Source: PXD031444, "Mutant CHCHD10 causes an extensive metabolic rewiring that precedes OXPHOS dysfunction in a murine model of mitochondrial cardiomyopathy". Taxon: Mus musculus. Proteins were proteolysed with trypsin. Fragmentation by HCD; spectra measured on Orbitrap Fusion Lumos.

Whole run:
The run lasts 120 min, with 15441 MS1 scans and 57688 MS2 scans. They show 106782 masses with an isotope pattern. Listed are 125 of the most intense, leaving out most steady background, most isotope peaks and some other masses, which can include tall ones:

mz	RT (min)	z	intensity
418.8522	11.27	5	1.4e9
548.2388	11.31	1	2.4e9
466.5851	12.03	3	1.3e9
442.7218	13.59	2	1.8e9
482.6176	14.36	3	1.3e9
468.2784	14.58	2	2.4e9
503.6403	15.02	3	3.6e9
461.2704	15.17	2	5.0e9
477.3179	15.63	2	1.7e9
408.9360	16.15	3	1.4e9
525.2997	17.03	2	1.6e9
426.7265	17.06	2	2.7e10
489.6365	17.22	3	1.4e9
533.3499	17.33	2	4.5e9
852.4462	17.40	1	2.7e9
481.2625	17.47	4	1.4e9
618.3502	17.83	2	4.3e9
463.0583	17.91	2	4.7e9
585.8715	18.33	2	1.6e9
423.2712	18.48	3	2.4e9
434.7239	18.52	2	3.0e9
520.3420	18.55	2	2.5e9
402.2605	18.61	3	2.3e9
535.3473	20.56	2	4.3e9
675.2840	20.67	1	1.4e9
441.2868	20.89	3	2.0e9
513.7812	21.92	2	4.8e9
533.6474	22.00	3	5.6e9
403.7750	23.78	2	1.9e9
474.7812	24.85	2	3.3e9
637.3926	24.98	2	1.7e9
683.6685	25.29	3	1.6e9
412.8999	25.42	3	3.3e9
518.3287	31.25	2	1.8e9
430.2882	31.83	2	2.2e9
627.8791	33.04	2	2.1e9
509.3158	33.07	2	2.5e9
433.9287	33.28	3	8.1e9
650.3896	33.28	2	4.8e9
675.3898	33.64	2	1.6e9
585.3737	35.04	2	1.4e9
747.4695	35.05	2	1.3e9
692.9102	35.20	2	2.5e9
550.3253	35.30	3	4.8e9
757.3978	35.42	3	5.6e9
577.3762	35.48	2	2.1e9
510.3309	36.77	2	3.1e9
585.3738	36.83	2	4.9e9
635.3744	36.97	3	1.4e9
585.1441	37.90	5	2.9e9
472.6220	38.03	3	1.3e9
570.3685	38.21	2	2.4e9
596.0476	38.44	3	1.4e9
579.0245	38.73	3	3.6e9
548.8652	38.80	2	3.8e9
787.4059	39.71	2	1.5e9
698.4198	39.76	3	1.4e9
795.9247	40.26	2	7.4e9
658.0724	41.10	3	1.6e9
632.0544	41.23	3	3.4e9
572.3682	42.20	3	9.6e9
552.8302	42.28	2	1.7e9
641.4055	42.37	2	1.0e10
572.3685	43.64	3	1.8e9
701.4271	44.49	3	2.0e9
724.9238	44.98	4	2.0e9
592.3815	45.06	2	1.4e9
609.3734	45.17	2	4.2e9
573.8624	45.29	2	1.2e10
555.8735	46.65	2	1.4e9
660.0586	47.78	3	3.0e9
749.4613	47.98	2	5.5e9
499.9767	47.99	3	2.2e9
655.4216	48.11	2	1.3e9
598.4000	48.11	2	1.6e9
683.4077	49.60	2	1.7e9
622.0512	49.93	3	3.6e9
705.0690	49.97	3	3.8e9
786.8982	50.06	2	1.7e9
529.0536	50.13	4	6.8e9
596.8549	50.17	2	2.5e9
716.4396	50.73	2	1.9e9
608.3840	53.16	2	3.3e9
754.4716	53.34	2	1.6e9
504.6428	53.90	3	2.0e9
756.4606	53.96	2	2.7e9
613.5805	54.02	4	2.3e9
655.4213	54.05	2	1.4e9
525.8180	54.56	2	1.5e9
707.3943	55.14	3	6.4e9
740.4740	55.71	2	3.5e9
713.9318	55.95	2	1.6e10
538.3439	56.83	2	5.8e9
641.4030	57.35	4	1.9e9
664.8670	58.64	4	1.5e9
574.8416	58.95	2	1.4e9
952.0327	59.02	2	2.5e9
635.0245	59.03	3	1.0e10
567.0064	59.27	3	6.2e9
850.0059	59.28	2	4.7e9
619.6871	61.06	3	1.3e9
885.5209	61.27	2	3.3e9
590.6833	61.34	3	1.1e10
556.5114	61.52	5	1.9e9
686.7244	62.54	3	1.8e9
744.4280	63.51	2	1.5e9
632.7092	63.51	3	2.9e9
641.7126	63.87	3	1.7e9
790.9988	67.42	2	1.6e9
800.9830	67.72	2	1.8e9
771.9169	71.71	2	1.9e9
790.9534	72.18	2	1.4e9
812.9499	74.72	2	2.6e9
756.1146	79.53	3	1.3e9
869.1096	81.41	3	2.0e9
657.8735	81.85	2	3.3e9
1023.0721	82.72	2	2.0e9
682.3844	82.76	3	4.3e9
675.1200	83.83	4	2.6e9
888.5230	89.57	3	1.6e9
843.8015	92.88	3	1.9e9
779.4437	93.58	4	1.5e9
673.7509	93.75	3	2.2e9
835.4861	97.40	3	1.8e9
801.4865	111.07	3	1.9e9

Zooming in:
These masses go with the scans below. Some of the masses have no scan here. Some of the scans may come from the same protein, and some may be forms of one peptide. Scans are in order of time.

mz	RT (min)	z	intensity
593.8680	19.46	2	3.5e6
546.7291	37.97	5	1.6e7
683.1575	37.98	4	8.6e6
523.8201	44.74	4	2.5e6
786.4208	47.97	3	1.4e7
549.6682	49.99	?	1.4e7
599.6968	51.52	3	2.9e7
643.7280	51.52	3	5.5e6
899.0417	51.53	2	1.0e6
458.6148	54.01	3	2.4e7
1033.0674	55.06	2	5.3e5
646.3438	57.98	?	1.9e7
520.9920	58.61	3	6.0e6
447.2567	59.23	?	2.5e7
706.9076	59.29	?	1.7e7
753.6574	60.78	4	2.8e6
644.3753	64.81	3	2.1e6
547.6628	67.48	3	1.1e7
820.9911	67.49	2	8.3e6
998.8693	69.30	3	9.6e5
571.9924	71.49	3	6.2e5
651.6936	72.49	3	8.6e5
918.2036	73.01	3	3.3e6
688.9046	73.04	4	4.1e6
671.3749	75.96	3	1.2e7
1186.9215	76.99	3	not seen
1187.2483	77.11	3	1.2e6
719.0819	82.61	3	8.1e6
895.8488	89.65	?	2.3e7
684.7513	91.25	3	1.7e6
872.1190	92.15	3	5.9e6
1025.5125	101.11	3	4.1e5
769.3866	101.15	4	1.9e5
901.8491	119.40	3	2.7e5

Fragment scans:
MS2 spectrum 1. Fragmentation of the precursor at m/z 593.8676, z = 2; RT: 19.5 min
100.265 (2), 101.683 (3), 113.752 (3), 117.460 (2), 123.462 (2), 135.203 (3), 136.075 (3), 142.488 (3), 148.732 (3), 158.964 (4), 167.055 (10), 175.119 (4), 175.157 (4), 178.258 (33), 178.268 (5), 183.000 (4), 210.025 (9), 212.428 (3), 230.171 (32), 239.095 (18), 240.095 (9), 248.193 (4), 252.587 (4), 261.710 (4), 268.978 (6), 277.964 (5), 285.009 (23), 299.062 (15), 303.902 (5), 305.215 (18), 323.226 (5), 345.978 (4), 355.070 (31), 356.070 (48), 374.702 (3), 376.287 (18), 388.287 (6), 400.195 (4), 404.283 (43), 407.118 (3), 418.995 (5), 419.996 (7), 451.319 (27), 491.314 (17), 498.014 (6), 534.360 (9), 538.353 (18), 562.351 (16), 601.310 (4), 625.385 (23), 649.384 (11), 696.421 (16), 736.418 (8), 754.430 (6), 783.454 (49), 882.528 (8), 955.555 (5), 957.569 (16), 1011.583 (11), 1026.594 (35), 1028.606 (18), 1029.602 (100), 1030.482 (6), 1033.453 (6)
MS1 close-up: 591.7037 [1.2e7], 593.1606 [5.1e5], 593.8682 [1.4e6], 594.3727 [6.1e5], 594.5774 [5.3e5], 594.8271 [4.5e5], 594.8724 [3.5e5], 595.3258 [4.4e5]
Annotated peaks:
- y1, 175.119
- cleaved tag, 305.215
- a1, 376.287
- b1, 404.283
- b2, 491.314
- a3, 534.360
- y4, 538.353
- b3, 562.351
- y5, 625.385
- b4, 649.384
- y6, 696.421
- y7, 783.454
Call: (+304.21)-VSASHIIR (secure, 98%)
From: ATP-dependent translocase ABCB1 (Abcb1a, P21447) (or a close relative)

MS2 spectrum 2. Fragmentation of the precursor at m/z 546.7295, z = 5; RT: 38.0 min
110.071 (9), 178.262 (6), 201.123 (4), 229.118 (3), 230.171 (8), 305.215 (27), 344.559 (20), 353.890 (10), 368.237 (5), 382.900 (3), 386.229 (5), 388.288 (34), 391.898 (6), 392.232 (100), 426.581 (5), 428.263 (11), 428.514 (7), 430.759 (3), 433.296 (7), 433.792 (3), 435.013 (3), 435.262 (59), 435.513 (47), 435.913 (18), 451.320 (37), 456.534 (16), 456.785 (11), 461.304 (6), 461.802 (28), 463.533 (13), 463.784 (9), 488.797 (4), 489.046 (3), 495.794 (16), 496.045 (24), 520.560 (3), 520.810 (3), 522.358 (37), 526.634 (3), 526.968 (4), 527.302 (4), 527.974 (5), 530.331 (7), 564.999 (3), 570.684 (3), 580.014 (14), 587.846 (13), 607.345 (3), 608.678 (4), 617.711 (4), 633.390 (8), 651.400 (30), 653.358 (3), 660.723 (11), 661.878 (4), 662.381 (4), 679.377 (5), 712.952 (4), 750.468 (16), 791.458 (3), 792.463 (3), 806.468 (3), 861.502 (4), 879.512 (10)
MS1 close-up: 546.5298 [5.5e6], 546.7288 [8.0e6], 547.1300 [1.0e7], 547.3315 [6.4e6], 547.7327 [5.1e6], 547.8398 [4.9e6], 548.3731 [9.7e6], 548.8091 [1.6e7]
Annotated peaks:
- immonium H, 110.071
- internal EV-CO, 201.123
- internal EV, 229.118
- cleaved tag, 305.215
- b4(3+), 353.890
- b5(3+), 392.232
- b2(2+), 433.296
- b6(3+), 435.913
- y1, 451.320
- b3(2+), 461.802
- y2, 522.358
- b4(2+), 530.331
- b7(3+), 580.014
- b5(2+), 587.846
- b8(3+), 617.711
- y3-H2O, 633.390
- y3, 651.400
- b9(3+), 660.723
- internal DMK(+304.21), 679.377
- y7(2+), 712.952
- y4, 750.468
- internal DMK(+304.21)I, 792.463
- y5-H2O, 861.502
- y5, 879.512
Call: (+304.21)-QK(+304.21)GHDMK(+304.21)IEVEAK(+304.21) (secure, 99%)
From: Pregnancy zone protein (Pzp, Q61838)

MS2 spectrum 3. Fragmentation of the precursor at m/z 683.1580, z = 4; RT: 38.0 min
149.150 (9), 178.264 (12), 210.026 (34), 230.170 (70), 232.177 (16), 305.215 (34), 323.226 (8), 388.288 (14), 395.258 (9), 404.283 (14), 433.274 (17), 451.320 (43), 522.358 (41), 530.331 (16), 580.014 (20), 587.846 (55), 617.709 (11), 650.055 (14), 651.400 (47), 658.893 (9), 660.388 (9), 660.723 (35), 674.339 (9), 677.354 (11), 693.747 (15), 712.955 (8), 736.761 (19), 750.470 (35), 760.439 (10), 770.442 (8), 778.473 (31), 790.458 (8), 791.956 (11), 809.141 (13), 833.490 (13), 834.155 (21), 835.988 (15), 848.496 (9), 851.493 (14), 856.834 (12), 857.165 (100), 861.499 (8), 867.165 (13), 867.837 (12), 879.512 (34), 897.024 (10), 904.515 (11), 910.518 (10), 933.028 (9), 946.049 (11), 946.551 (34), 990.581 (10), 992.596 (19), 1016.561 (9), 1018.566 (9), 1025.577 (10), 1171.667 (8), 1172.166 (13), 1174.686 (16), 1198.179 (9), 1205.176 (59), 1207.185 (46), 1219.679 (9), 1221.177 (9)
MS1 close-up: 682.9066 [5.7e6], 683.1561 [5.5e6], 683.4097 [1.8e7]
The same neutral mass as scan 2, in a different charge state and at about the same time. The peaks in common include that scan's b8(3+), b9(3+), y1, y2, y3, y4, y5 and y7(2+).
Annotated peaks:
- cleaved tag, 305.215
- b1, 433.274
- y1, 451.320
- y2, 522.358
- b4(2+), 530.331
- b7(3+), 580.014
- b5(2+), 587.846
- b8(3+), 617.709
- y3, 651.400
- b9(3+), 660.723
- b10(3+), 693.747
- y7(2+), 712.955
- b11(3+), 736.761
- y4, 750.470
- b12(3+), 760.439
- y8(2+), 778.473
- y9(2+), 835.988
- y5-H2O, 861.499
- y5, 879.512
- y10(2+), 904.515
- y11(2+), 933.028
- b9(2+), 990.581
- y6, 992.596
- b5, 1174.686
Call: (+304.21)-QK(+304.21)GHDMK(+304.21)IEVEAK(+304.21) (secure, 99%)
From: Pregnancy zone protein (Pzp, Q61838)

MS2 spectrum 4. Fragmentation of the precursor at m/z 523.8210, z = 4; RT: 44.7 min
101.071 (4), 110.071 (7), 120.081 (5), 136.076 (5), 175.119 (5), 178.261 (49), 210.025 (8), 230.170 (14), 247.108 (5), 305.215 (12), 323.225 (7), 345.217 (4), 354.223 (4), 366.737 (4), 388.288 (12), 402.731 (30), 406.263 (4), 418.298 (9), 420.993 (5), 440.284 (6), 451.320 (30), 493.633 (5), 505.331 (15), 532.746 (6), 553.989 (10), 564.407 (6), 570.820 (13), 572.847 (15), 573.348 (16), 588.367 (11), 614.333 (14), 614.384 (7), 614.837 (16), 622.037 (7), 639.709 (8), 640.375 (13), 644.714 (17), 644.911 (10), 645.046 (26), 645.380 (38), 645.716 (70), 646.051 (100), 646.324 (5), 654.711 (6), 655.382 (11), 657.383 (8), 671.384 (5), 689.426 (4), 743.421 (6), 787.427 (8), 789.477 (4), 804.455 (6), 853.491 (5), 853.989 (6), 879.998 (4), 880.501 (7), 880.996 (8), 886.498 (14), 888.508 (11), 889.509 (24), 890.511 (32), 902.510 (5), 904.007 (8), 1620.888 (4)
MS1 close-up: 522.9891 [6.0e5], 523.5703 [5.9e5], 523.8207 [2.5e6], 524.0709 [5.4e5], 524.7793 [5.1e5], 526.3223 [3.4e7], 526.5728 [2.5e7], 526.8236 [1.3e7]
Annotated peaks:
- immonium Y, 136.076
- cleaved tag, 305.215
- b3(2+), 345.217
- b4(2+), 402.731
- b1, 418.298
- y1, 451.320
- b7(3+), 493.633
- y4(2+), 588.367
- y2, 614.384
- y5(2+), 644.911
- b3, 689.426
- y3, 743.421
- b4-NH3, 787.427
- b4, 804.455
Call: (+304.21)-LRDDIK(+304.21)EYK(+304.21) (secure, 99%)
From: Protein bicaudal D homolog 2 (Bicd2, Q921C5)

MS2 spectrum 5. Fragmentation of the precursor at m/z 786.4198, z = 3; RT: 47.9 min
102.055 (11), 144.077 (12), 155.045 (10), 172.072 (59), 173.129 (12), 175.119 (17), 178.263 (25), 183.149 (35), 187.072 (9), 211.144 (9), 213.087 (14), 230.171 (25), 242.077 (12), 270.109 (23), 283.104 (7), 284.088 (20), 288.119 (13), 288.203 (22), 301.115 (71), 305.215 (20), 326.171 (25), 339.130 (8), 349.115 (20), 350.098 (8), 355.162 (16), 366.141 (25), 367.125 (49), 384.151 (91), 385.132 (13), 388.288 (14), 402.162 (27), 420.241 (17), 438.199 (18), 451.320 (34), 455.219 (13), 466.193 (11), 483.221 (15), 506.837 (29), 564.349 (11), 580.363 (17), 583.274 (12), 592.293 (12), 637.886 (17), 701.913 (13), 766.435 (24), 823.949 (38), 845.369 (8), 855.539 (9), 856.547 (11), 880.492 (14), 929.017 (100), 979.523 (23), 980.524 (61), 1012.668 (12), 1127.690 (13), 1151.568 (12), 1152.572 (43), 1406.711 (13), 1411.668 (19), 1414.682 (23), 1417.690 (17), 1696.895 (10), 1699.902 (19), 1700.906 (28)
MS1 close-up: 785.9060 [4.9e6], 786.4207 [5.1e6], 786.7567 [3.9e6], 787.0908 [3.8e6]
Annotated peaks:
- immonium E, 102.055
- a2, 144.077
- b2-NH3, 155.045
- b2, 172.072
- internal PI-CO, 183.149
- internal GE, 187.072
- internal PI, 211.144
- internal GET-H2O, 270.109
- b3-H2O, 283.104
- b3-NH3, 284.088
- internal GET, 288.119
- b3, 301.115
- cleaved tag, 305.215
- internal PID, 326.171
- b4-H2O, 384.151
- b4-NH3, 385.132
- b4, 402.162
- y1, 451.320
- b5-H2O, 483.221
- y3(2+), 506.837
- y4(2+), 564.349
- y2, 580.363
- internal PIDEQ, 583.274
- y5(2+), 637.886
- y6(2+), 701.913
- y7(2+), 766.435
- y8(2+), 823.949
- y9(2+), 880.492
- y10(2+), 929.017
- y3, 1012.668
- y4, 1127.690
Call: NGETVPIDEQFDK(+304.21)EK(+304.21) (secure, 99%)
From: Kinesin-1 heavy chain (Kif5b, Q61768)

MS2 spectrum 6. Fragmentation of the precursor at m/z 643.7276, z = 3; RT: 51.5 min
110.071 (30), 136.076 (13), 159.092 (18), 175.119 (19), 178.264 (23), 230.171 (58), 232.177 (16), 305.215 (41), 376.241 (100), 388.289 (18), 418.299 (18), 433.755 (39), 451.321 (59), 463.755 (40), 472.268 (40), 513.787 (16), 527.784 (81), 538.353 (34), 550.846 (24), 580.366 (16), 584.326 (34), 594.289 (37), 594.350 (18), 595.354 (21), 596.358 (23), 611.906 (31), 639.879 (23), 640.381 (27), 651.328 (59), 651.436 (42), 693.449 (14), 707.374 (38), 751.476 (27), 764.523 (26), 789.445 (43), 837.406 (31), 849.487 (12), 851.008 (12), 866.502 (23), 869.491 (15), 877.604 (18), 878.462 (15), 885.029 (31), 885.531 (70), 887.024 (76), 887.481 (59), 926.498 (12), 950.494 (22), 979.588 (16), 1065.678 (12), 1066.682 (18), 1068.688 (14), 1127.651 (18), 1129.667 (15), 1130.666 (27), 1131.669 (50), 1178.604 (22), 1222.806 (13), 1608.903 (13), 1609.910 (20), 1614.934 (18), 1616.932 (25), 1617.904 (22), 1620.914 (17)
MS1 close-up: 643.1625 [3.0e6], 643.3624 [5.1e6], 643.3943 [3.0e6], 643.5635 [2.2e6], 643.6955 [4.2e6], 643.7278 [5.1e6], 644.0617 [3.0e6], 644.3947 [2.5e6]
Annotated peaks:
- cleaved tag, 305.215
- y1, 451.321
- y2, 580.366
- b2, 594.289
- y5(2+), 611.906
- y3, 693.449
- b3, 707.374
- y5, 1222.806
Call: (+304.21)-C(+57.02)ELPK(+304.21)LEK(+304.21) (probable, 90%)
From: Kinesin-1 heavy chain (Kif5b, Q61768) (or a close relative)

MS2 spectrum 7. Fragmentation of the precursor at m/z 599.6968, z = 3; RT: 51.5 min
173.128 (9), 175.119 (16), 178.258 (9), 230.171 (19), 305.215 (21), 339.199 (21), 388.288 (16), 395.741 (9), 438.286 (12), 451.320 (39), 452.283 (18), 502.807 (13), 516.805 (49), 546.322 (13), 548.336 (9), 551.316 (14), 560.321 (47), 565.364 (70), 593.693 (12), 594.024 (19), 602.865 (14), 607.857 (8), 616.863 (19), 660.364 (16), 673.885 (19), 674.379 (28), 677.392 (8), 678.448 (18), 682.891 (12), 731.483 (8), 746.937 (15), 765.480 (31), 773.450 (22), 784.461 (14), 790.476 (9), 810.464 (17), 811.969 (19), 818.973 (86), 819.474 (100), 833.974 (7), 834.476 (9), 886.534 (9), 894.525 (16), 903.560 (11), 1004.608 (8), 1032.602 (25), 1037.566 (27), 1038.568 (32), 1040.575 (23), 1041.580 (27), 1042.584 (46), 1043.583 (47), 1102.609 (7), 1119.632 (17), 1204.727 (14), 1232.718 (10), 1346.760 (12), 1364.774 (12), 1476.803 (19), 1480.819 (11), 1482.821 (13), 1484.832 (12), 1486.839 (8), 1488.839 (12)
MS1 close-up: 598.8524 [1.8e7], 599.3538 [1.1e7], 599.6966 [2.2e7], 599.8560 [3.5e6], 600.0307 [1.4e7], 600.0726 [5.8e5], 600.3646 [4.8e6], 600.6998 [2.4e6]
Annotated peaks:
- cleaved tag, 305.215
- b3(2+), 339.199
- b4(2+), 395.741
- y1, 451.320
- b5(2+), 452.283
- b6(2+), 516.805
- y2-NH3, 548.336
- b7-H2O(2+), 551.316
- b7(2+), 560.321
- y2, 565.364
- p-H2O(3+), 593.693
- p-NH3(3+), 594.024
- b8-H2O(2+), 607.857
- b8(2+), 616.863
- b3-NH3, 660.364
- b9(2+), 673.885
- b3, 677.392
- y3, 678.448
- y4, 765.480
- b4-NH3, 773.450
- b4, 790.476
- b5-NH3, 886.534
- y5, 894.525
- b5, 903.560
- a6, 1004.608
- b6, 1032.602
- b7-NH3, 1102.609
- b7, 1119.632
- a8, 1204.727
- b8, 1232.718
- b9, 1346.760
Call: (+304.21)-RSELLESLNK(+304.21) (secure, 99%)
From: Pregnancy zone protein (Pzp, Q61838)

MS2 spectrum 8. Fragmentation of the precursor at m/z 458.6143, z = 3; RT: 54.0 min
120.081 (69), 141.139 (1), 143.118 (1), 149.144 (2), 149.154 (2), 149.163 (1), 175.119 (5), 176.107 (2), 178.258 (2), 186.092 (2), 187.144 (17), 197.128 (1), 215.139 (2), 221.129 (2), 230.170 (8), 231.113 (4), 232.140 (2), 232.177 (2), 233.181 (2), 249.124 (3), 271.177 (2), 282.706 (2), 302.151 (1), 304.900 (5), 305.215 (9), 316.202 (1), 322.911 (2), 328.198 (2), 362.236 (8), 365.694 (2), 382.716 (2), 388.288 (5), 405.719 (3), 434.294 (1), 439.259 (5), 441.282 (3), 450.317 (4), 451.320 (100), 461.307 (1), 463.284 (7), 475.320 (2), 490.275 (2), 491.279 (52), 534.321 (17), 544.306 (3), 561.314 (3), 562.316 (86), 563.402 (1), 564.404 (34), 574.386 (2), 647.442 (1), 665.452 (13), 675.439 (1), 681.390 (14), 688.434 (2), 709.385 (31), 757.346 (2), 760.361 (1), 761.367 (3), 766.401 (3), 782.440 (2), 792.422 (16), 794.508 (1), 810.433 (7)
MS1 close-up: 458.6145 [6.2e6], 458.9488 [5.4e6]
Annotated peaks:
- immonium F, 120.081
- internal TL-CO, 187.144
- internal TL-H2O, 197.128
- internal TL, 215.139
- internal FT-CO, 221.129
- internal FT-H2O, 231.113
- internal FT, 249.124
- y2(2+), 282.706
- cleaved tag, 305.215
- b1, 362.236
- y1-NH3, 434.294
- y1, 451.320
- a2, 463.284
- b2, 491.279
- a3, 534.321
- b3-H2O, 544.306
- b3, 562.316
- y2, 564.404
- y3-H2O, 647.442
- y3, 665.452
- a4, 681.390
- b4, 709.385
- a5, 782.440
- b5-H2O, 792.422
- y4-H2O, 794.508
- b5, 810.433
Call: (+304.21)-GEAFTLK(+304.21) (secure, 99%)
From: Pregnancy zone protein (Pzp, Q61838) (or a close relative)

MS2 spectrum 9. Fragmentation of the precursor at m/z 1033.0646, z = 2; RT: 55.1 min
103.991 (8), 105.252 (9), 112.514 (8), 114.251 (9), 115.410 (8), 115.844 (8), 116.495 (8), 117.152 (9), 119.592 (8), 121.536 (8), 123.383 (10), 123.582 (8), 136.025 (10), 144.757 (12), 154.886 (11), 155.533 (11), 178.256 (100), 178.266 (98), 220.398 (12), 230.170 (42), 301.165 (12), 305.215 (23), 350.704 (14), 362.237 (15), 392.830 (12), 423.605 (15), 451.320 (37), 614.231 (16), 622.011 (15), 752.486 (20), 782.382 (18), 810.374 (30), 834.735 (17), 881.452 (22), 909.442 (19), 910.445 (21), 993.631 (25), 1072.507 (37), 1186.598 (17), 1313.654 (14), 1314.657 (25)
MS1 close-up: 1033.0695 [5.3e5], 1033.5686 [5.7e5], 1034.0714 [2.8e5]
Annotated peaks:
- cleaved tag, 305.215
- b1, 362.237
- y1, 451.320
- y4, 752.486
- a6, 782.382
- b6, 810.374
- a7, 881.452
- b7, 909.442
- b7 M+1, 910.445
- y6, 993.631
- b8, 1072.507
- b10, 1313.654
Call: (+304.21)-GSGSGC(+57.02)VYLQTSLK(+304.21) (probable, 90%)
From: Pregnancy zone protein (Pzp, Q61838)

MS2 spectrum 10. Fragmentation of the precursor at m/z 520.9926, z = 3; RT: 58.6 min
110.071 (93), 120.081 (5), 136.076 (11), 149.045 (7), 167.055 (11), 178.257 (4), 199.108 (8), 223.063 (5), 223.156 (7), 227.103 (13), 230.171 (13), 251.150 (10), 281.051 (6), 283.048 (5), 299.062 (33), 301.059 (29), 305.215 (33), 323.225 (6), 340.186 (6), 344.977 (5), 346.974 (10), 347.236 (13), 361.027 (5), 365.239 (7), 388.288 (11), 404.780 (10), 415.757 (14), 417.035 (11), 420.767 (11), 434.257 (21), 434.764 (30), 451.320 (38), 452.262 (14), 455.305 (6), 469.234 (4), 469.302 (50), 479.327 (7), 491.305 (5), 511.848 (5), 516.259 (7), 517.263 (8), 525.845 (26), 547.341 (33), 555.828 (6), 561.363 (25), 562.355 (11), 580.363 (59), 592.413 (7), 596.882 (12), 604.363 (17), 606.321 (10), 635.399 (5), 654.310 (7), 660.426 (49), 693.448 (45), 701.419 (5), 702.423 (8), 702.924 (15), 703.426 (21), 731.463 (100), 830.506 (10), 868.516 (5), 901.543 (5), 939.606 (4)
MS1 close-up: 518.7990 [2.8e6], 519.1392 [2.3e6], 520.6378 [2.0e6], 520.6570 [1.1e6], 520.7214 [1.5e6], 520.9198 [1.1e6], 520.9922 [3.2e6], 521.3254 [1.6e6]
Annotated peaks:
- immonium H, 110.071
- internal HL-CO, 223.156
- internal HL, 251.150
- cleaved tag, 305.215
- y4(2+), 415.757
- b1, 434.257
- b5(2+), 434.764
- y1, 451.320
- b6(2+), 491.305
- b2, 547.341
- b7(2+), 555.828
- y2-H2O, 562.355
- y2, 580.363
- b3, 660.426
- y3, 693.448
- b4, 731.463
- y4, 830.506
- b5, 868.516
- y5, 901.543
Call: (+304.21)-ELLAHLEK(+304.21) (secure, 99%)
From: Protein bicaudal D homolog 2 (Bicd2, Q921C5)

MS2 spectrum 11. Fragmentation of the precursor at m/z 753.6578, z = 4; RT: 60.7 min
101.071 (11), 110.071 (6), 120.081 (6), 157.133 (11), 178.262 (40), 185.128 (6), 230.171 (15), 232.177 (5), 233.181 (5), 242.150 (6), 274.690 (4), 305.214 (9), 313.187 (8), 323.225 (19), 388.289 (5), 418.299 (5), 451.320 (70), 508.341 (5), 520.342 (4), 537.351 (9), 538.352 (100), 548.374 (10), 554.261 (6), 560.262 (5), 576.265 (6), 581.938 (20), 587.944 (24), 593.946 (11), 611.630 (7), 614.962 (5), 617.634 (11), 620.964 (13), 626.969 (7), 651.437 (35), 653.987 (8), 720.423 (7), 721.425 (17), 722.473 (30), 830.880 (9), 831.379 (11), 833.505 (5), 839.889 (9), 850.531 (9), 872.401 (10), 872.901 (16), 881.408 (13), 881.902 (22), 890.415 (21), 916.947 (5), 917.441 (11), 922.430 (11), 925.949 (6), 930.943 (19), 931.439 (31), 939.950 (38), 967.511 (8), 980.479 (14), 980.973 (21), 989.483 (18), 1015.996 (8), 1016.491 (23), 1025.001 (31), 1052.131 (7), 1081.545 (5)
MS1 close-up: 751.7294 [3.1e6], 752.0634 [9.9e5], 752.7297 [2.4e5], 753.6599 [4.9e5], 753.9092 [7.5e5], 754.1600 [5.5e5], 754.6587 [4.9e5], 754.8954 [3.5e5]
Annotated peaks:
- immonium Q, 101.071
- immonium H, 110.071
- immonium F, 120.081
- internal AL-CO, 157.133
- internal AL, 185.128
- internal LQ, 242.150
- cleaved tag, 305.214
- internal ALQ, 313.187
- y1, 451.320
- y2-H2O, 520.342
- y2, 538.352
- y3, 651.437
- y4, 722.473
- b13-H2O(2+), 830.880
- b13-NH3(2+), 831.379
- y5-NH3, 833.505
- b13(2+), 839.889
- y5, 850.531
- b14-H2O(2+), 881.408
- b14-NH3(2+), 881.902
- b14(2+), 890.415
- b15-H2O(2+), 930.943
- b15-NH3(2+), 931.439
- b15(2+), 939.950
- b16-H2O(2+), 980.479
- b16-NH3(2+), 980.973
- b16(2+), 989.483
- b17-H2O(2+), 1015.996
- b17-NH3(2+), 1016.491
- b17(2+), 1025.001
- b18(2+), 1081.545
Call: (+304.21)-QQNSHGGFSSTQDTVVALQALSK(+304.21) (probable, 90%)
From: Pregnancy zone protein (Pzp, Q61838)

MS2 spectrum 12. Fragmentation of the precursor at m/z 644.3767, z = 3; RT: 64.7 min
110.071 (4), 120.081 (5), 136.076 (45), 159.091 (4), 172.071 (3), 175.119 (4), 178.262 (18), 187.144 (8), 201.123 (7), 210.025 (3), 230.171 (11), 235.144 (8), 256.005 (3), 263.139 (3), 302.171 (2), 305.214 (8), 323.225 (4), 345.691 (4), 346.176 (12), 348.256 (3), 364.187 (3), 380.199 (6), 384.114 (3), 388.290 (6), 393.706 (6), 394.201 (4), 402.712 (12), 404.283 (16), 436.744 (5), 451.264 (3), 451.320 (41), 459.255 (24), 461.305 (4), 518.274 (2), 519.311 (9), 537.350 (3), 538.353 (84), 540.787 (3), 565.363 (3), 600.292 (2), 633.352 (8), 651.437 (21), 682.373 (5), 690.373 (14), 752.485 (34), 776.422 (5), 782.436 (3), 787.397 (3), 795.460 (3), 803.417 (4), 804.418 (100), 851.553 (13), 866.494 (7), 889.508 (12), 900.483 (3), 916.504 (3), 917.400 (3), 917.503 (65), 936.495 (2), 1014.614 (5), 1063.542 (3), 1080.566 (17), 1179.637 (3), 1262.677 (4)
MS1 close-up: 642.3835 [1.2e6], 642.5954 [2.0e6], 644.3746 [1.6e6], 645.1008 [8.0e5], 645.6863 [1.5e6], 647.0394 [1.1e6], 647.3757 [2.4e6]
Annotated peaks:
- immonium Y, 136.076
- internal NG, 172.071
- internal VT, 201.123
- internal YV-CO, 235.144
- internal YV, 263.139
- internal TLS, 302.171
- cleaved tag, 305.214
- internal YVT-H2O, 346.176
- internal YVT, 364.187
- b1, 404.283
- y1, 451.320
- b2, 519.311
- y2, 538.353
- b3, 633.352
- y3, 651.437
- b4, 690.373
- y4, 752.485
- a5, 776.422
- b5-NH3, 787.397
- b5, 804.418
- y5, 851.553
- a6, 889.508
- b6-NH3, 900.483
- b6, 917.503
- y6, 1014.614
- b7-NH3, 1063.542
- b7, 1080.566
- b8, 1179.637
- b9-H2O, 1262.677
Call: (+304.21)-VDNGNIYVTLSK(+304.21) (secure, 99%)
From: Rieske domain-containing protein (Rfesd, Q8K2P6)

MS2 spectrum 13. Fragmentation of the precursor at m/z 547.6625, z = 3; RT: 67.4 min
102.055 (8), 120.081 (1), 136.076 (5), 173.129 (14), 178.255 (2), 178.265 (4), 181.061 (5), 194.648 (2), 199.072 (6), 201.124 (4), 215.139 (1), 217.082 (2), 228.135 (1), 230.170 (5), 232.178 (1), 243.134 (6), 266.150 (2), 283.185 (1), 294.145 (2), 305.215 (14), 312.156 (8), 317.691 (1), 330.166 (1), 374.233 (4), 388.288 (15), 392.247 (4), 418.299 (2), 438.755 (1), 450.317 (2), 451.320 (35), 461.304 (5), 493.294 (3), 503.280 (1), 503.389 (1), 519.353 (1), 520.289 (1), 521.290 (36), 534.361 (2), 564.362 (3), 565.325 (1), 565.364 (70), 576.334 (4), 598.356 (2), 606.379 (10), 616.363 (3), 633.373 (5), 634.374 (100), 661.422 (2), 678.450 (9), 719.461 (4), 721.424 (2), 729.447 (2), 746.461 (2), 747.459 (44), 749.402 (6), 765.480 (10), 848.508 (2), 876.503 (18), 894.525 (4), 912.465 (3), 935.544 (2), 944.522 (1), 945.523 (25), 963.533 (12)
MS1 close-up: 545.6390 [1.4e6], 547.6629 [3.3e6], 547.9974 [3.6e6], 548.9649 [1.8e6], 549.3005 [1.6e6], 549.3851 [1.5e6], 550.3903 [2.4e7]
Compared with scan 7, this peptide measures about 156.10 Da lighter. Recurring here: that scan's y1, y2, y3, y4 and y5. Shifted by that mass: that scan's b3 to 521.290 (b2 here), b4 to 634.374 (b3 here), b5 to 747.459 (b4 here), b6 to 876.503 (b5 here), b7 to 963.533 (b6 here).
Annotated peaks:
- immonium E, 102.055
- internal SL-CO, 173.129
- internal ES-H2O, 199.072
- internal SL, 201.124
- internal EL-CO, 215.139
- internal ES, 217.082
- internal LN, 228.135
- internal EL, 243.134
- y2(2+), 283.185
- cleaved tag, 305.215
- internal LES-H2O, 312.156
- internal LES, 330.166
- y7(3+), 374.233
- b1, 392.247
- y5-H2O(2+), 438.755
- y1, 451.320
- a2, 493.294
- b2-H2O, 503.280
- b2, 521.290
- y2, 565.364
- a3, 606.379
- b3-H2O, 616.363
- b3, 634.374
- y3-NH3, 661.422
- y3, 678.450
- a4, 719.461
- b4-H2O, 729.447
- b4, 747.459
- y4, 765.480
- a5, 848.508
- b5, 876.503
- y5, 894.525
- a6, 935.544
- b6-H2O, 945.523
- b6, 963.533
Call: (+304.21)-SELLESLNK(+304.21) (secure, 99%)
From: Pregnancy zone protein (Pzp, Q61838)

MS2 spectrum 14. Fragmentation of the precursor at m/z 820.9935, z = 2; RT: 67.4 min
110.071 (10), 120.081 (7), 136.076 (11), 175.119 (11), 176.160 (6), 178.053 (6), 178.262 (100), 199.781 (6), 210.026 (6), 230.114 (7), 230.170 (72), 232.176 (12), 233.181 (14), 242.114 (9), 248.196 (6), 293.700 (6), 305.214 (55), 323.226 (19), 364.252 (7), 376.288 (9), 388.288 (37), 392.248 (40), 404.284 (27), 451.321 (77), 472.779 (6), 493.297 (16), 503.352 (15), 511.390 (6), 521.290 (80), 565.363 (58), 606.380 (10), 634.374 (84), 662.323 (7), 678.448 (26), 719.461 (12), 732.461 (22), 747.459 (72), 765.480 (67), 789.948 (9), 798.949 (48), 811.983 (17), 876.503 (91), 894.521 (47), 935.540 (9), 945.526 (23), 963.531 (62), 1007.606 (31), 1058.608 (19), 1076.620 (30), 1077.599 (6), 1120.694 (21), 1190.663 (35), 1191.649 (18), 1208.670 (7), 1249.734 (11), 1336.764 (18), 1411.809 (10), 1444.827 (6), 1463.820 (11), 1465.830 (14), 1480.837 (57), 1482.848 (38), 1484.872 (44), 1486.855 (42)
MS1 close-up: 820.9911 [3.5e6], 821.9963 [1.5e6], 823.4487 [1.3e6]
The same neutral mass as scan 13, in a different charge state and at about the same time. Shared peaks include that scan's b4, b5, b6, y1, y2, y3, y4 and y5.
Annotated peaks:
- cleaved tag, 305.214
- a1, 364.252
- b1, 392.248
- y1, 451.321
- a2, 493.297
- b2, 521.290
- y2, 565.363
- a3, 606.380
- b3, 634.374
- y3, 678.448
- a4, 719.461
- b4, 747.459
- y4, 765.480
- p-H2O(2+), 811.983
- b5, 876.503
- y5, 894.521
- a6, 935.540
- b6-H2O, 945.526
- b6, 963.531
- y6, 1007.606
- b7-H2O, 1058.608
- b7, 1076.620
- y7, 1120.694
- b8, 1190.663
- y8, 1249.734
Call: (+304.21)-SELLESLNK(+304.21) (secure, 99%)
From: Pregnancy zone protein (Pzp, Q61838)

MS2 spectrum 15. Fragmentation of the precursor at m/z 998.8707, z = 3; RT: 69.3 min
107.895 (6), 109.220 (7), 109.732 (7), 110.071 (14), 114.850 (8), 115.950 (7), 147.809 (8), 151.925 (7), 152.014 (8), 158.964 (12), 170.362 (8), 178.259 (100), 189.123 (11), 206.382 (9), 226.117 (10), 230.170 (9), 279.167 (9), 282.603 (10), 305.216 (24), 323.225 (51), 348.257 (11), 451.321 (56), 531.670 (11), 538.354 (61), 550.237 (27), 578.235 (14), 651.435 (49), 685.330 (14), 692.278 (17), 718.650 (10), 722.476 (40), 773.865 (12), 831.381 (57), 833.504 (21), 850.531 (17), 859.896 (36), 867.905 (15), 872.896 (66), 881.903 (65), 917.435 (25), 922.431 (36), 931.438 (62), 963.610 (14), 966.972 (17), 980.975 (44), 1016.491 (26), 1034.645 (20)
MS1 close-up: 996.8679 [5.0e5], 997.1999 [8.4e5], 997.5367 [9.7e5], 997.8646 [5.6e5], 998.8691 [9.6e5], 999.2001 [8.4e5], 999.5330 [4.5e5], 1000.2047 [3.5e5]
Annotated peaks:
- immonium H, 110.071
- cleaved tag, 305.216
- y1, 451.321
- y2, 538.354
- y3, 651.435
- y4, 722.476
- b12(2+), 773.865
- b13(2+), 831.381
- y5-NH3, 833.504
- y5, 850.531
- b14-H2O(2+), 872.896
- b14(2+), 881.903
- b6-NH3, 922.431
- b15(2+), 931.438
- y6, 963.610
- b16(2+), 980.975
- b17(2+), 1016.491
- y7, 1034.645
Call: (+304.21)-QQN(-17.03)SHGGFSSTQDTVVALQALSK(+304.21) (outside chance, 25%); or (+304.21)-Q(-17.03)QNSHGGFSSTQDTVVALQALSK(+304.21) (outside chance, 15%); or (+304.21)-QQ(-17.03)NSHGGFSSTQDTVVALQALSK(+304.21) (outside chance, 15%); or (+304.21)-QQNSHGGFSSTQ(-17.03)DTVVALQALSK(+304.21) (outside chance, 10%)
These differ only in where the modification sits.
From: Pregnancy zone protein (Pzp, Q61838), if the peptide is right

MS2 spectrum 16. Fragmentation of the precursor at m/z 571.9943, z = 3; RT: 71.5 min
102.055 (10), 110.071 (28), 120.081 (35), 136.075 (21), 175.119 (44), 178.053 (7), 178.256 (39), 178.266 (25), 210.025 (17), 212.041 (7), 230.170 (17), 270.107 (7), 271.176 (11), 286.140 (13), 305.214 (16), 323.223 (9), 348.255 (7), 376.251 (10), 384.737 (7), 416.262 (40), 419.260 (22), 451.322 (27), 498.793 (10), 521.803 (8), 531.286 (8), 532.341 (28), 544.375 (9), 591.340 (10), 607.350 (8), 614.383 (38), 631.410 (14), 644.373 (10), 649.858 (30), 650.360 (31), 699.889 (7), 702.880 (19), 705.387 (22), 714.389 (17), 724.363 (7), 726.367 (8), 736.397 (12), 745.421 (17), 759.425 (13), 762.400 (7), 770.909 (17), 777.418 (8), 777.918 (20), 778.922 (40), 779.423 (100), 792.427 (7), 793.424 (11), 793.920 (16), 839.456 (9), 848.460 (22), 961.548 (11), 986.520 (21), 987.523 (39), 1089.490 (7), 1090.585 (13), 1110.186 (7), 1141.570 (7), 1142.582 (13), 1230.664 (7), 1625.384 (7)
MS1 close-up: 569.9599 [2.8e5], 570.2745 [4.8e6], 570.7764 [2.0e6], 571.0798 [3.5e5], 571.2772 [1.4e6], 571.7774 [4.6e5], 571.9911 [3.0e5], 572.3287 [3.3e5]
Annotated peaks:
- immonium E, 102.055
- immonium F, 120.081
- immonium Y, 136.075
- y1, 175.119
- y2-NH3, 271.176
- cleaved tag, 305.214
- y3, 416.262
- y4, 531.286
- b2-NH3, 607.350
- y5, 644.373
- b8(2+), 649.858
- b8(2+) M+1, 650.360
- b3-NH3, 736.397
- y7, 848.460
- y8, 961.548
- y9, 1090.585
Call: (+304.21)-YRELGFLDQLR (secure, 99%)
From: EGF domain-specific O-linked N-acetylglucosamine transferase (Eogt, Q8BYW9)

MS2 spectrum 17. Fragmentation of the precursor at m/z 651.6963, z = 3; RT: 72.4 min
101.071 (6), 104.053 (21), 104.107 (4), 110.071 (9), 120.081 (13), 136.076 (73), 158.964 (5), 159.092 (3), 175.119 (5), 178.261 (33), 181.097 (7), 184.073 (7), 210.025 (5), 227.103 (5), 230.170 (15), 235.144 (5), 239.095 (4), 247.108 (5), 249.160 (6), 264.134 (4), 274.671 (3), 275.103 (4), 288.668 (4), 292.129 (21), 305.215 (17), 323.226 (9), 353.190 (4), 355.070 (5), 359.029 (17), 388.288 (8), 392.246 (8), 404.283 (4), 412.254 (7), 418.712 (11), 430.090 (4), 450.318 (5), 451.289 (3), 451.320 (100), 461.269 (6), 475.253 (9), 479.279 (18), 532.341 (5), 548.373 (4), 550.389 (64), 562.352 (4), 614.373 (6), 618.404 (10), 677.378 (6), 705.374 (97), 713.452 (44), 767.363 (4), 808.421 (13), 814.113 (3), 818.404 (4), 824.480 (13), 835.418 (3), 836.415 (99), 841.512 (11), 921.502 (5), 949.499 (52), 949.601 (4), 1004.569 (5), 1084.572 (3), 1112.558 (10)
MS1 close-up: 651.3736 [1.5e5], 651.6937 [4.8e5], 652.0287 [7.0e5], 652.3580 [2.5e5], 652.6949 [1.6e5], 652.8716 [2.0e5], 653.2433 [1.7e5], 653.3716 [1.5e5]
Annotated peaks:
- immonium Q, 101.071
- immonium M, 104.053
- immonium Y, 136.076
- internal PE, 227.103
- internal YQ-CO, 264.134
- internal YQ, 292.129
- cleaved tag, 305.215
- b1, 392.246
- a2, 451.289
- y1, 451.320
- b2-H2O, 461.269
- b2, 479.279
- y2, 550.389
- a4, 677.378
- b4, 705.374
- y3, 713.452
- a5, 808.421
- b5-H2O, 818.404
- y4-NH3, 824.480
- b5, 836.415
- y4, 841.512
- a6, 921.502
- b6, 949.499
- y5, 1004.569
- a7, 1084.572
- b7, 1112.558
Call: (+304.21)-SSPEMLYQYVK(+304.21) (secure, 99%)
From: RNA polymerase II-associated protein 3 (Rpap3, Q9D706)

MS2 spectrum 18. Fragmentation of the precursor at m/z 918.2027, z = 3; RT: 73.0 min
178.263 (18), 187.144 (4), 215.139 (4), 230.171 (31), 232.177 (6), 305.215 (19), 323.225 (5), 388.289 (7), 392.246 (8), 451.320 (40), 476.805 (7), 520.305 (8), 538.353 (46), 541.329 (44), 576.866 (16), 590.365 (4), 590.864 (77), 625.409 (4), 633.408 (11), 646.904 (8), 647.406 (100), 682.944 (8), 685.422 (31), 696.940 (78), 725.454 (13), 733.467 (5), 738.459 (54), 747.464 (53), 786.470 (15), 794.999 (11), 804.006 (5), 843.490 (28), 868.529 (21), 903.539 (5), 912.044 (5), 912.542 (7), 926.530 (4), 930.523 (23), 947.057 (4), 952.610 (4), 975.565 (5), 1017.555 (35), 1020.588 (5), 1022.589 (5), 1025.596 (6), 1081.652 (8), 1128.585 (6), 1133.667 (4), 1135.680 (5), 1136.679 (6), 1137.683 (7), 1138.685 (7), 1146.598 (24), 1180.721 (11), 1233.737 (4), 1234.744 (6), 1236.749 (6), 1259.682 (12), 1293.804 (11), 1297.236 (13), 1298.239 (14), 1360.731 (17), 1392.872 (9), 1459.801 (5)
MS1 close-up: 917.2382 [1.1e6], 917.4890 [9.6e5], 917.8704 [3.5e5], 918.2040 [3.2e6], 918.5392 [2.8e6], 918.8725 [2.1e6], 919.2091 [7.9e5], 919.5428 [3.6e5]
Annotated peaks:
- internal TI-CO, 187.144
- internal TI, 215.139
- cleaved tag, 305.215
- b1, 392.246
- y1, 451.320
- b3(2+), 476.805
- b2, 520.305
- y2, 538.353
- b4(2+), 541.329
- b5(2+), 590.864
- b6(2+), 647.406
- y3, 685.422
- b7(2+), 696.940
- b8-H2O(2+), 738.459
- b8(2+), 747.464
- y4, 786.470
- b9-H2O(2+), 794.999
- b9(2+), 804.006
- y5, 843.490
- b10(2+), 868.529
- b11-NH3(2+), 903.539
- b11(2+), 912.044
- b11(2+) M+1, 912.542
- y6, 930.523
- b3, 952.610
- b13-NH3(2+), 975.565
- y7, 1017.555
- b14-H2O(2+), 1025.596
- b4, 1081.652
- y8-H2O, 1128.585
- y8, 1146.598
- b5, 1180.721
- y9, 1259.682
- b6, 1293.804
- y10, 1360.731
- b7, 1392.872
- y11, 1459.801
Call: (+304.21)-SQK(+304.21)EVLVTIESSGTFSK(+304.21) (secure, 99%)
From: Pregnancy zone protein (Pzp, Q61838)

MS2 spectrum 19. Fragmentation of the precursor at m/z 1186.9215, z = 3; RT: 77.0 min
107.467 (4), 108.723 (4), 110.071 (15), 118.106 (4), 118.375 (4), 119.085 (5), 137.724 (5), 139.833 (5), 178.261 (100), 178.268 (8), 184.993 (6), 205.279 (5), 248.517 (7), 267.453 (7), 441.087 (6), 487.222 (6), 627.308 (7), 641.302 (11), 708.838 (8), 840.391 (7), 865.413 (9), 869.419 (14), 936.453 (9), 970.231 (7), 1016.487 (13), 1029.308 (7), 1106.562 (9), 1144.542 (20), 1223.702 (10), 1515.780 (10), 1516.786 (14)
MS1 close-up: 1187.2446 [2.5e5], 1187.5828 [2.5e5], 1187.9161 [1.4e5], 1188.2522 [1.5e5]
Annotated peaks:
- immonium H, 110.071
- b7(2+), 641.302
- y9, 865.413
- b4, 869.419
- y10, 936.453
- b5, 1016.487
- y12, 1106.562
- b6, 1144.542
- y16, 1515.780
- y16 M+1, 1516.786
Call: (+304.21)-FC(+57.02)QEFQHYPAM(+15.99)GGVAPQALAVAASGPGSSFR (probable, 90%)
From: Pregnancy zone protein (Pzp, Q61838)

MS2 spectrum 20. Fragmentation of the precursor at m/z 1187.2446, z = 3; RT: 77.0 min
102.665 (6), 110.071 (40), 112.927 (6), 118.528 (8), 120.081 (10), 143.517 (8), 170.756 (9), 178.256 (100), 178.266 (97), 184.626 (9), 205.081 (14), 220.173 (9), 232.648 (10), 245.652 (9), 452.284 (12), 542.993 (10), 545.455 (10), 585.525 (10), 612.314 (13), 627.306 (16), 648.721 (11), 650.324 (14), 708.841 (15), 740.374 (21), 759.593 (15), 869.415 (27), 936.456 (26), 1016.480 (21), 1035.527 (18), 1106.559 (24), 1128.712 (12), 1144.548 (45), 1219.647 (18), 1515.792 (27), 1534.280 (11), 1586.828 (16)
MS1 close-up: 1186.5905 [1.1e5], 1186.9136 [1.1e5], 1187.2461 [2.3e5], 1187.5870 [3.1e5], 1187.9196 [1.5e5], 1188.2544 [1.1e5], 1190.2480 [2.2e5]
Annotated peaks:
- immonium H, 110.071
- immonium F, 120.081
- b1, 452.284
- b2, 612.314
- y6, 650.324
- b3, 740.374
- b4, 869.415
- y10, 936.456
- b5, 1016.480
- y11, 1035.527
- y12, 1106.559
- b6, 1144.548
- y13, 1219.647
- y16, 1515.792
- y17, 1586.828
Call: (+304.21)-FC(+57.02)QEFQHYPAM(+15.99)GGVAPQALAVAASGPGSSFR with an M+1 precursor (favoured, 70%); or (+304.21)-FC(+57.02)QEFQH(+15.99)YPAMGGVAPQALAVAASGPGSSFR with an M+1 precursor (outside chance, 10%); or (+304.21)-FC(+57.02)QEFQHYP(+15.99)AMGGVAPQALAVAASGPGSSFR with an M+1 precursor (outside chance, 5%)
These differ only in where the modification sits.
From: Pregnancy zone protein (Pzp, Q61838)

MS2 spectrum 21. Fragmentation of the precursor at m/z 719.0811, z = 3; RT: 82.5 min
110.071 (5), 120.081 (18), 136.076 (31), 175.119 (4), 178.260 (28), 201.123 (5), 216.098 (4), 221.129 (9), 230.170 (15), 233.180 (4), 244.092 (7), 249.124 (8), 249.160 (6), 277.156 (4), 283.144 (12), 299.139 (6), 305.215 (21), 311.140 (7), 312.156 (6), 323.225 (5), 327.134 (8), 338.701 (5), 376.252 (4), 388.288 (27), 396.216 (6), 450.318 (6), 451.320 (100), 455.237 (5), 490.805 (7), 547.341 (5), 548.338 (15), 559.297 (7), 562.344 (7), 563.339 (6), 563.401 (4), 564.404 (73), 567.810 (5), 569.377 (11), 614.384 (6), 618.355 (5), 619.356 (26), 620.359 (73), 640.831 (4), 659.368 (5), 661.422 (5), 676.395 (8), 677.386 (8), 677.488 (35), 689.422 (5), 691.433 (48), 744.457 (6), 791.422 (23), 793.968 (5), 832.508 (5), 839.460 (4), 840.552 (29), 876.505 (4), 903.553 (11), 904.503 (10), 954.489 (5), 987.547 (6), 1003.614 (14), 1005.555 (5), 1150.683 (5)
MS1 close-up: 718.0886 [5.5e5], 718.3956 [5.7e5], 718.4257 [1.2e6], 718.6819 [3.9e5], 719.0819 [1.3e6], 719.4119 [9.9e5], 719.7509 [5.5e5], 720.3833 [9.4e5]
Annotated peaks:
- immonium F, 120.081
- immonium Y, 136.076
- a2, 216.098
- internal TF-CO, 221.129
- b2, 244.092
- internal TF, 249.124
- internal YL-CO, 249.160
- internal YL, 277.156
- internal FY-CO, 283.144
- internal YY-CO, 299.139
- cleaved tag, 305.215
- internal FY, 311.140
- internal YY, 327.134
- b3(2+), 338.701
- b4(2+), 396.216
- y1, 451.320
- internal K(+304.21)D, 548.338
- y2, 564.404
- b7-H2O(2+), 567.810
- b3-NH3, 659.368
- internal K(+304.21)DL, 661.422
- b3, 676.395
- y3, 677.488
- b4, 791.422
- y4, 840.552
- a5, 876.505
- b5, 904.503
- b6-H2O, 987.547
- y5, 1003.614
- b6, 1005.555
- y6, 1150.683
Call: NEK(+304.21)DLTFYYLIK(+304.21) (secure, 99%)
From: Pregnancy zone protein (Pzp, Q61838)

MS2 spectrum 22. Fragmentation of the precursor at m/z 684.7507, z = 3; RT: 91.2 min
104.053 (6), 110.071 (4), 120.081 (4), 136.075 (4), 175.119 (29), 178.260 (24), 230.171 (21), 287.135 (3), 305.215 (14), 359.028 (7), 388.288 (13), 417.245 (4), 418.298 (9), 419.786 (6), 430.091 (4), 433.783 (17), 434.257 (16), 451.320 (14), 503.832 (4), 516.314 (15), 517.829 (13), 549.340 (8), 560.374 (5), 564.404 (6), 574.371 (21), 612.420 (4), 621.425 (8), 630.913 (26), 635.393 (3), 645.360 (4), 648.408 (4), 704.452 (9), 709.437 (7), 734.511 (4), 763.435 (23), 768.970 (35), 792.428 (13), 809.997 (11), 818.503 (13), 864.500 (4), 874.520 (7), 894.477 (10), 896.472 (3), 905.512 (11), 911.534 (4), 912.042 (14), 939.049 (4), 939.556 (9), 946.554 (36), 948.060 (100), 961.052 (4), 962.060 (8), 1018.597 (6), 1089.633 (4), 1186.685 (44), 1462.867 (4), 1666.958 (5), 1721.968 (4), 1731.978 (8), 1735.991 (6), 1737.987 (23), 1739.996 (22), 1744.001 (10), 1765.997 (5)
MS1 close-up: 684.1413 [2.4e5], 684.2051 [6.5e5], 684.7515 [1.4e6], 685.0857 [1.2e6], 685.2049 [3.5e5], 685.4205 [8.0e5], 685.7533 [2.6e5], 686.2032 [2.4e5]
Annotated peaks:
- immonium F, 120.081
- y1, 175.119
- y2-NH3, 287.135
- cleaved tag, 305.215
- y3, 417.245
- b2(2+), 433.783
- b1, 434.257
- y4, 516.314
- b4(2+), 517.829
- b5(2+), 574.371
- b6(2+), 630.913
- y5, 645.360
- b7(2+), 704.452
- b8(2+), 768.970
- y6, 792.428
- y11(2+), 809.997
- b9(2+), 818.503
- y7, 905.512
- y8, 1018.597
- y9, 1089.633
- y10, 1186.685
Call: (+304.21)-EK(+304.21)PALIFEVLER (secure, 99%)
From: RNA polymerase II-associated protein 3 (Rpap3, Q9D706)

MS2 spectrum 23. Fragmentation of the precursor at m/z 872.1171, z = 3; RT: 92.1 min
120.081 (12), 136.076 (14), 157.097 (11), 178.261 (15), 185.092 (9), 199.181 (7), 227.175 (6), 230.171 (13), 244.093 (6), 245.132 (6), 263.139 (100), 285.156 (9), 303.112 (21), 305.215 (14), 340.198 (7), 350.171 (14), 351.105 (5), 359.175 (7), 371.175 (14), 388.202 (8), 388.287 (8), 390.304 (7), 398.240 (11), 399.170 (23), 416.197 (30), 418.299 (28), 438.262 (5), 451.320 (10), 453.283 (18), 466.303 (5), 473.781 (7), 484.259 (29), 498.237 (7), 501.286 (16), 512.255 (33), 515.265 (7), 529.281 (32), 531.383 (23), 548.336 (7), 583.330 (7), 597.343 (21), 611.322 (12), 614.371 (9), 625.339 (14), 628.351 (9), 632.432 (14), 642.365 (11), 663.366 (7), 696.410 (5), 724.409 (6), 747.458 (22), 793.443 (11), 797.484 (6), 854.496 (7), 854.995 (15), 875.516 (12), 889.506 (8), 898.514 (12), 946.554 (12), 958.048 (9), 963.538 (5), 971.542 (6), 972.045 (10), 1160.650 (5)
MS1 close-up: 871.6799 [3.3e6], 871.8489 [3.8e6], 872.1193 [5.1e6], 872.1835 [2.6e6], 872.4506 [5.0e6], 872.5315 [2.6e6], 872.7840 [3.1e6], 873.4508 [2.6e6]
Annotated peaks:
- immonium F, 120.081
- immonium Y, 136.076
- y2, 263.139
- cleaved tag, 305.215
- y3, 350.171
- a1, 390.304
- b1, 418.299
- b2, 531.383
- b3, 632.432
- internal DK(+304.21)D, 663.366
- b4, 747.458
- b10(2+), 854.496
- b5, 875.516
- b6, 946.554
- b12(2+), 971.542
- b12(2+) M+1, 972.045
- b8, 1160.650
Call: (+304.21)-LLTDQAVDK(+304.21)DSFYC(+57.02)SPF (secure, 99%)
From: Pregnancy zone protein (Pzp, Q61838)

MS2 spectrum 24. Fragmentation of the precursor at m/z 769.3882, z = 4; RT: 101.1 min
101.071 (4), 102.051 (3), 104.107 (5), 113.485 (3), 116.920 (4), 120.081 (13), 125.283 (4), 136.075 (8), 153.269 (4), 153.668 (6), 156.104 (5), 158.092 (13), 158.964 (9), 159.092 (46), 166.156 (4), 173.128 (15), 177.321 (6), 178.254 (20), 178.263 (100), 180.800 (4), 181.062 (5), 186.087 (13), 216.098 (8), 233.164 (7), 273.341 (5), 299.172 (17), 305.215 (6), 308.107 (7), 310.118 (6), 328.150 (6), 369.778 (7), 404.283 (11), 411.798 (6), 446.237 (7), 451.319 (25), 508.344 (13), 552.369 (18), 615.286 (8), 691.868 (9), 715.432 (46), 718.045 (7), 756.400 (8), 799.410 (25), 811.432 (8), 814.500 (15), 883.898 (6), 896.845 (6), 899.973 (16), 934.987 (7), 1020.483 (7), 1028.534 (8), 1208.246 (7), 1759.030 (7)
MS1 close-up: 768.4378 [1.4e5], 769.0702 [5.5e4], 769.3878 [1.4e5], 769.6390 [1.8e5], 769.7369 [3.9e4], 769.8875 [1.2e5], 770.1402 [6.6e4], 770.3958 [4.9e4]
Annotated peaks:
- immonium Q, 101.071
- immonium F, 120.081
- immonium Y, 136.075
- a2, 158.092
- immonium W, 159.092
- b2, 186.087
- internal SQ, 216.098
- b3, 299.172
- cleaved tag, 305.215
- internal FC(+57.02), 308.107
- b4, 446.237
- y1, 451.319
- y2, 552.369
- y9(2+), 691.868
- y3, 715.432
- y11(2+), 799.410
- y4, 814.500
- y14(2+), 934.987
- b9, 1020.483
Call: NALFC(+57.02)LETAWASISQSQESHVYTK(+304.21) (probable, 90%)
From: Pregnancy zone protein (Pzp, Q61838)

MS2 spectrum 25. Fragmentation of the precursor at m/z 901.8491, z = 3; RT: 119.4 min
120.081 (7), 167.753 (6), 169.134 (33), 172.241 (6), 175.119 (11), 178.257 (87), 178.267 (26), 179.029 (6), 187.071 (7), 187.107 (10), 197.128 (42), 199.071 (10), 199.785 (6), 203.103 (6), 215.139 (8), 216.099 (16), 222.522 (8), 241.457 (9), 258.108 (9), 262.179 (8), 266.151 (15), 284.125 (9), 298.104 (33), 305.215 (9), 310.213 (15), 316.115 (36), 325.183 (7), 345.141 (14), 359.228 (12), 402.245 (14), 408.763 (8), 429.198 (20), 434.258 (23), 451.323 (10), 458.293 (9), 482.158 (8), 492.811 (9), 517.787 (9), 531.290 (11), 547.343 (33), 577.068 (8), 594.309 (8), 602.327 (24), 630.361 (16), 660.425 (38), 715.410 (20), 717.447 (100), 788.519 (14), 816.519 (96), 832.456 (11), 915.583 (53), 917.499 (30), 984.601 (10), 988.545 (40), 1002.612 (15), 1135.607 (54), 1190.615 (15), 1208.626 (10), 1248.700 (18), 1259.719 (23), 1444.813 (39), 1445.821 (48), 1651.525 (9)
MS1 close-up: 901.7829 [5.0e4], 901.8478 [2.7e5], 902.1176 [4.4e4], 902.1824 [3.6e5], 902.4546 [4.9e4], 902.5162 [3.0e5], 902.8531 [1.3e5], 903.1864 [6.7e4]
Annotated peaks:
- immonium F, 120.081
- internal PV-CO, 169.134
- y1, 175.119
- internal VS, 187.107
- internal PV, 197.128
- internal TT, 203.103
- internal TI, 215.139
- internal SQ, 216.099
- internal QE, 258.108
- y4(2+), 266.151
- cleaved tag, 305.215
- internal PVL, 310.213
- internal SQE, 345.141
- y3, 402.245
- b1, 434.258
- y4, 531.290
- b2, 547.343
- y5, 602.327
- b3, 660.425
- y6, 715.410
- b4, 717.447
- a5, 788.519
- b5, 816.519
- b6, 915.583
- y8, 917.499
- b7-H2O, 984.601
- y9, 988.545
- b7, 1002.612
- y10, 1135.607
- y11, 1248.700
- b9, 1259.719
- y13, 1444.813
- y13 M+1, 1445.821
Call: (+304.21)-EIIGVVSQEPVLFATTIAENIR (secure, 99%)
From: ATP-dependent translocase ABCB1 (Abcb1a, P21447) (or a close relative)

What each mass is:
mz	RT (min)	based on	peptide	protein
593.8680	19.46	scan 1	(+304.21)-VSASHIIR	Abcb1a (or a close relative)
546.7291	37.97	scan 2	(+304.21)-QK(+304.21)GHDMK(+304.21)IEVEAK(+304.21)	Pzp
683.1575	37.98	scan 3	(+304.21)-QK(+304.21)GHDMK(+304.21)IEVEAK(+304.21)	Pzp
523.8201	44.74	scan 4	(+304.21)-LRDDIK(+304.21)EYK(+304.21)	Bicd2
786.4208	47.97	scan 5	NGETVPIDEQFDK(+304.21)EK(+304.21)	Kif5b
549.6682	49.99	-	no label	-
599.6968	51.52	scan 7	(+304.21)-RSELLESLNK(+304.21)	Pzp
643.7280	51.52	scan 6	(+304.21)-C(+57.02)ELPK(+304.21)LEK(+304.21)	Kif5b (or a close relative)
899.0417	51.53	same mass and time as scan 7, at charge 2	(+304.21)-RSELLESLNK(+304.21)	Pzp
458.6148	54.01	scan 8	(+304.21)-GEAFTLK(+304.21)	Pzp (or a close relative)
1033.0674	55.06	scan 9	(+304.21)-GSGSGC(+57.02)VYLQTSLK(+304.21)	Pzp
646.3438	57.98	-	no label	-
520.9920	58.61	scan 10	(+304.21)-ELLAHLEK(+304.21)	Bicd2
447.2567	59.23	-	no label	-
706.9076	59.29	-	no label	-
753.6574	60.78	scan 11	(+304.21)-QQNSHGGFSSTQDTVVALQALSK(+304.21)	Pzp
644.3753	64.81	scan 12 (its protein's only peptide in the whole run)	(+304.21)-VDNGNIYVTLSK(+304.21)	Rfesd (rests on one peptide)
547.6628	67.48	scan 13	(+304.21)-SELLESLNK(+304.21)	Pzp
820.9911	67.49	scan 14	(+304.21)-SELLESLNK(+304.21)	Pzp
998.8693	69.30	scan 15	(+304.21)-QQN(-17.03)SHGGFSSTQDTVVALQALSK(+304.21) (only a guess)	Pzp, if the peptide is right
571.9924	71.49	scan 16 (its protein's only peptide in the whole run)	(+304.21)-YRELGFLDQLR	Eogt (rests on one peptide)
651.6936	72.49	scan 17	(+304.21)-SSPEMLYQYVK(+304.21)	Rpap3
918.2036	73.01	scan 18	(+304.21)-SQK(+304.21)EVLVTIESSGTFSK(+304.21)	Pzp
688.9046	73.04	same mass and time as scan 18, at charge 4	(+304.21)-SQK(+304.21)EVLVTIESSGTFSK(+304.21)	Pzp
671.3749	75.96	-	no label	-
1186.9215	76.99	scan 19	(+304.21)-FC(+57.02)QEFQHYPAM(+15.99)GGVAPQALAVAASGPGSSFR	Pzp
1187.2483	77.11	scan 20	(+304.21)-FC(+57.02)QEFQHYPAM(+15.99)GGVAPQALAVAASGPGSSFR with an M+1 precursor (site uncertain)	Pzp
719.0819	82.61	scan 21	NEK(+304.21)DLTFYYLIK(+304.21)	Pzp
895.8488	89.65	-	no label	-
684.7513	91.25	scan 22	(+304.21)-EK(+304.21)PALIFEVLER	Rpap3
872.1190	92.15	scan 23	(+304.21)-LLTDQAVDK(+304.21)DSFYC(+57.02)SPF	Pzp
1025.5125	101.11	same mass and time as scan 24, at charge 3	NALFC(+57.02)LETAWASISQSQESHVYTK(+304.21)	Pzp
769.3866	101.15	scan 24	NALFC(+57.02)LETAWASISQSQESHVYTK(+304.21)	Pzp
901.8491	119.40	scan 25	(+304.21)-EIIGVVSQEPVLFATTIAENIR	Abcb1a (or a close relative)

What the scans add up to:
- Scans 1 and 25: 2 peptides of ATP-dependent translocase ABCB1 (Abcb1a, P21447). These scans cover residues 464-485 and 999-1006 of its 1276 residues. Each could also come from a close relative.
- Scans 2, 3, 7, 8, 9, 11, 13, 14, 18, 19, 20, 21, 23 and 24: 11 peptides of Pregnancy zone protein (Pzp, Q61838). These scans cover residues 73-89, 312-324, 488-499, 688-718, 817-823, 1136-1159, 1175-1184, 1259-1281, 1290-1306 and 1334-1347 of its 1495 residues. 1 of the peptides could also come from a close relative. Scan 15 may belong here too.
- Scans 4 and 10: 2 peptides of Protein bicaudal D homolog 2 (Bicd2, Q921C5). These scans cover residues 163-171 and 499-506 of its 820 residues.
- Scans 5 and 6: 2 peptides of Kinesin-1 heavy chain (Kif5b, Q61768). These scans cover residues 370-384 and 858-865 of its 963 residues. 1 of the peptides could also come from a close relative.
- Scans 17 and 22: 2 peptides of RNA polymerase II-associated protein 3 (Rpap3, Q9D706). These scans cover residues 556-566 and 601-612 of its 660 residues.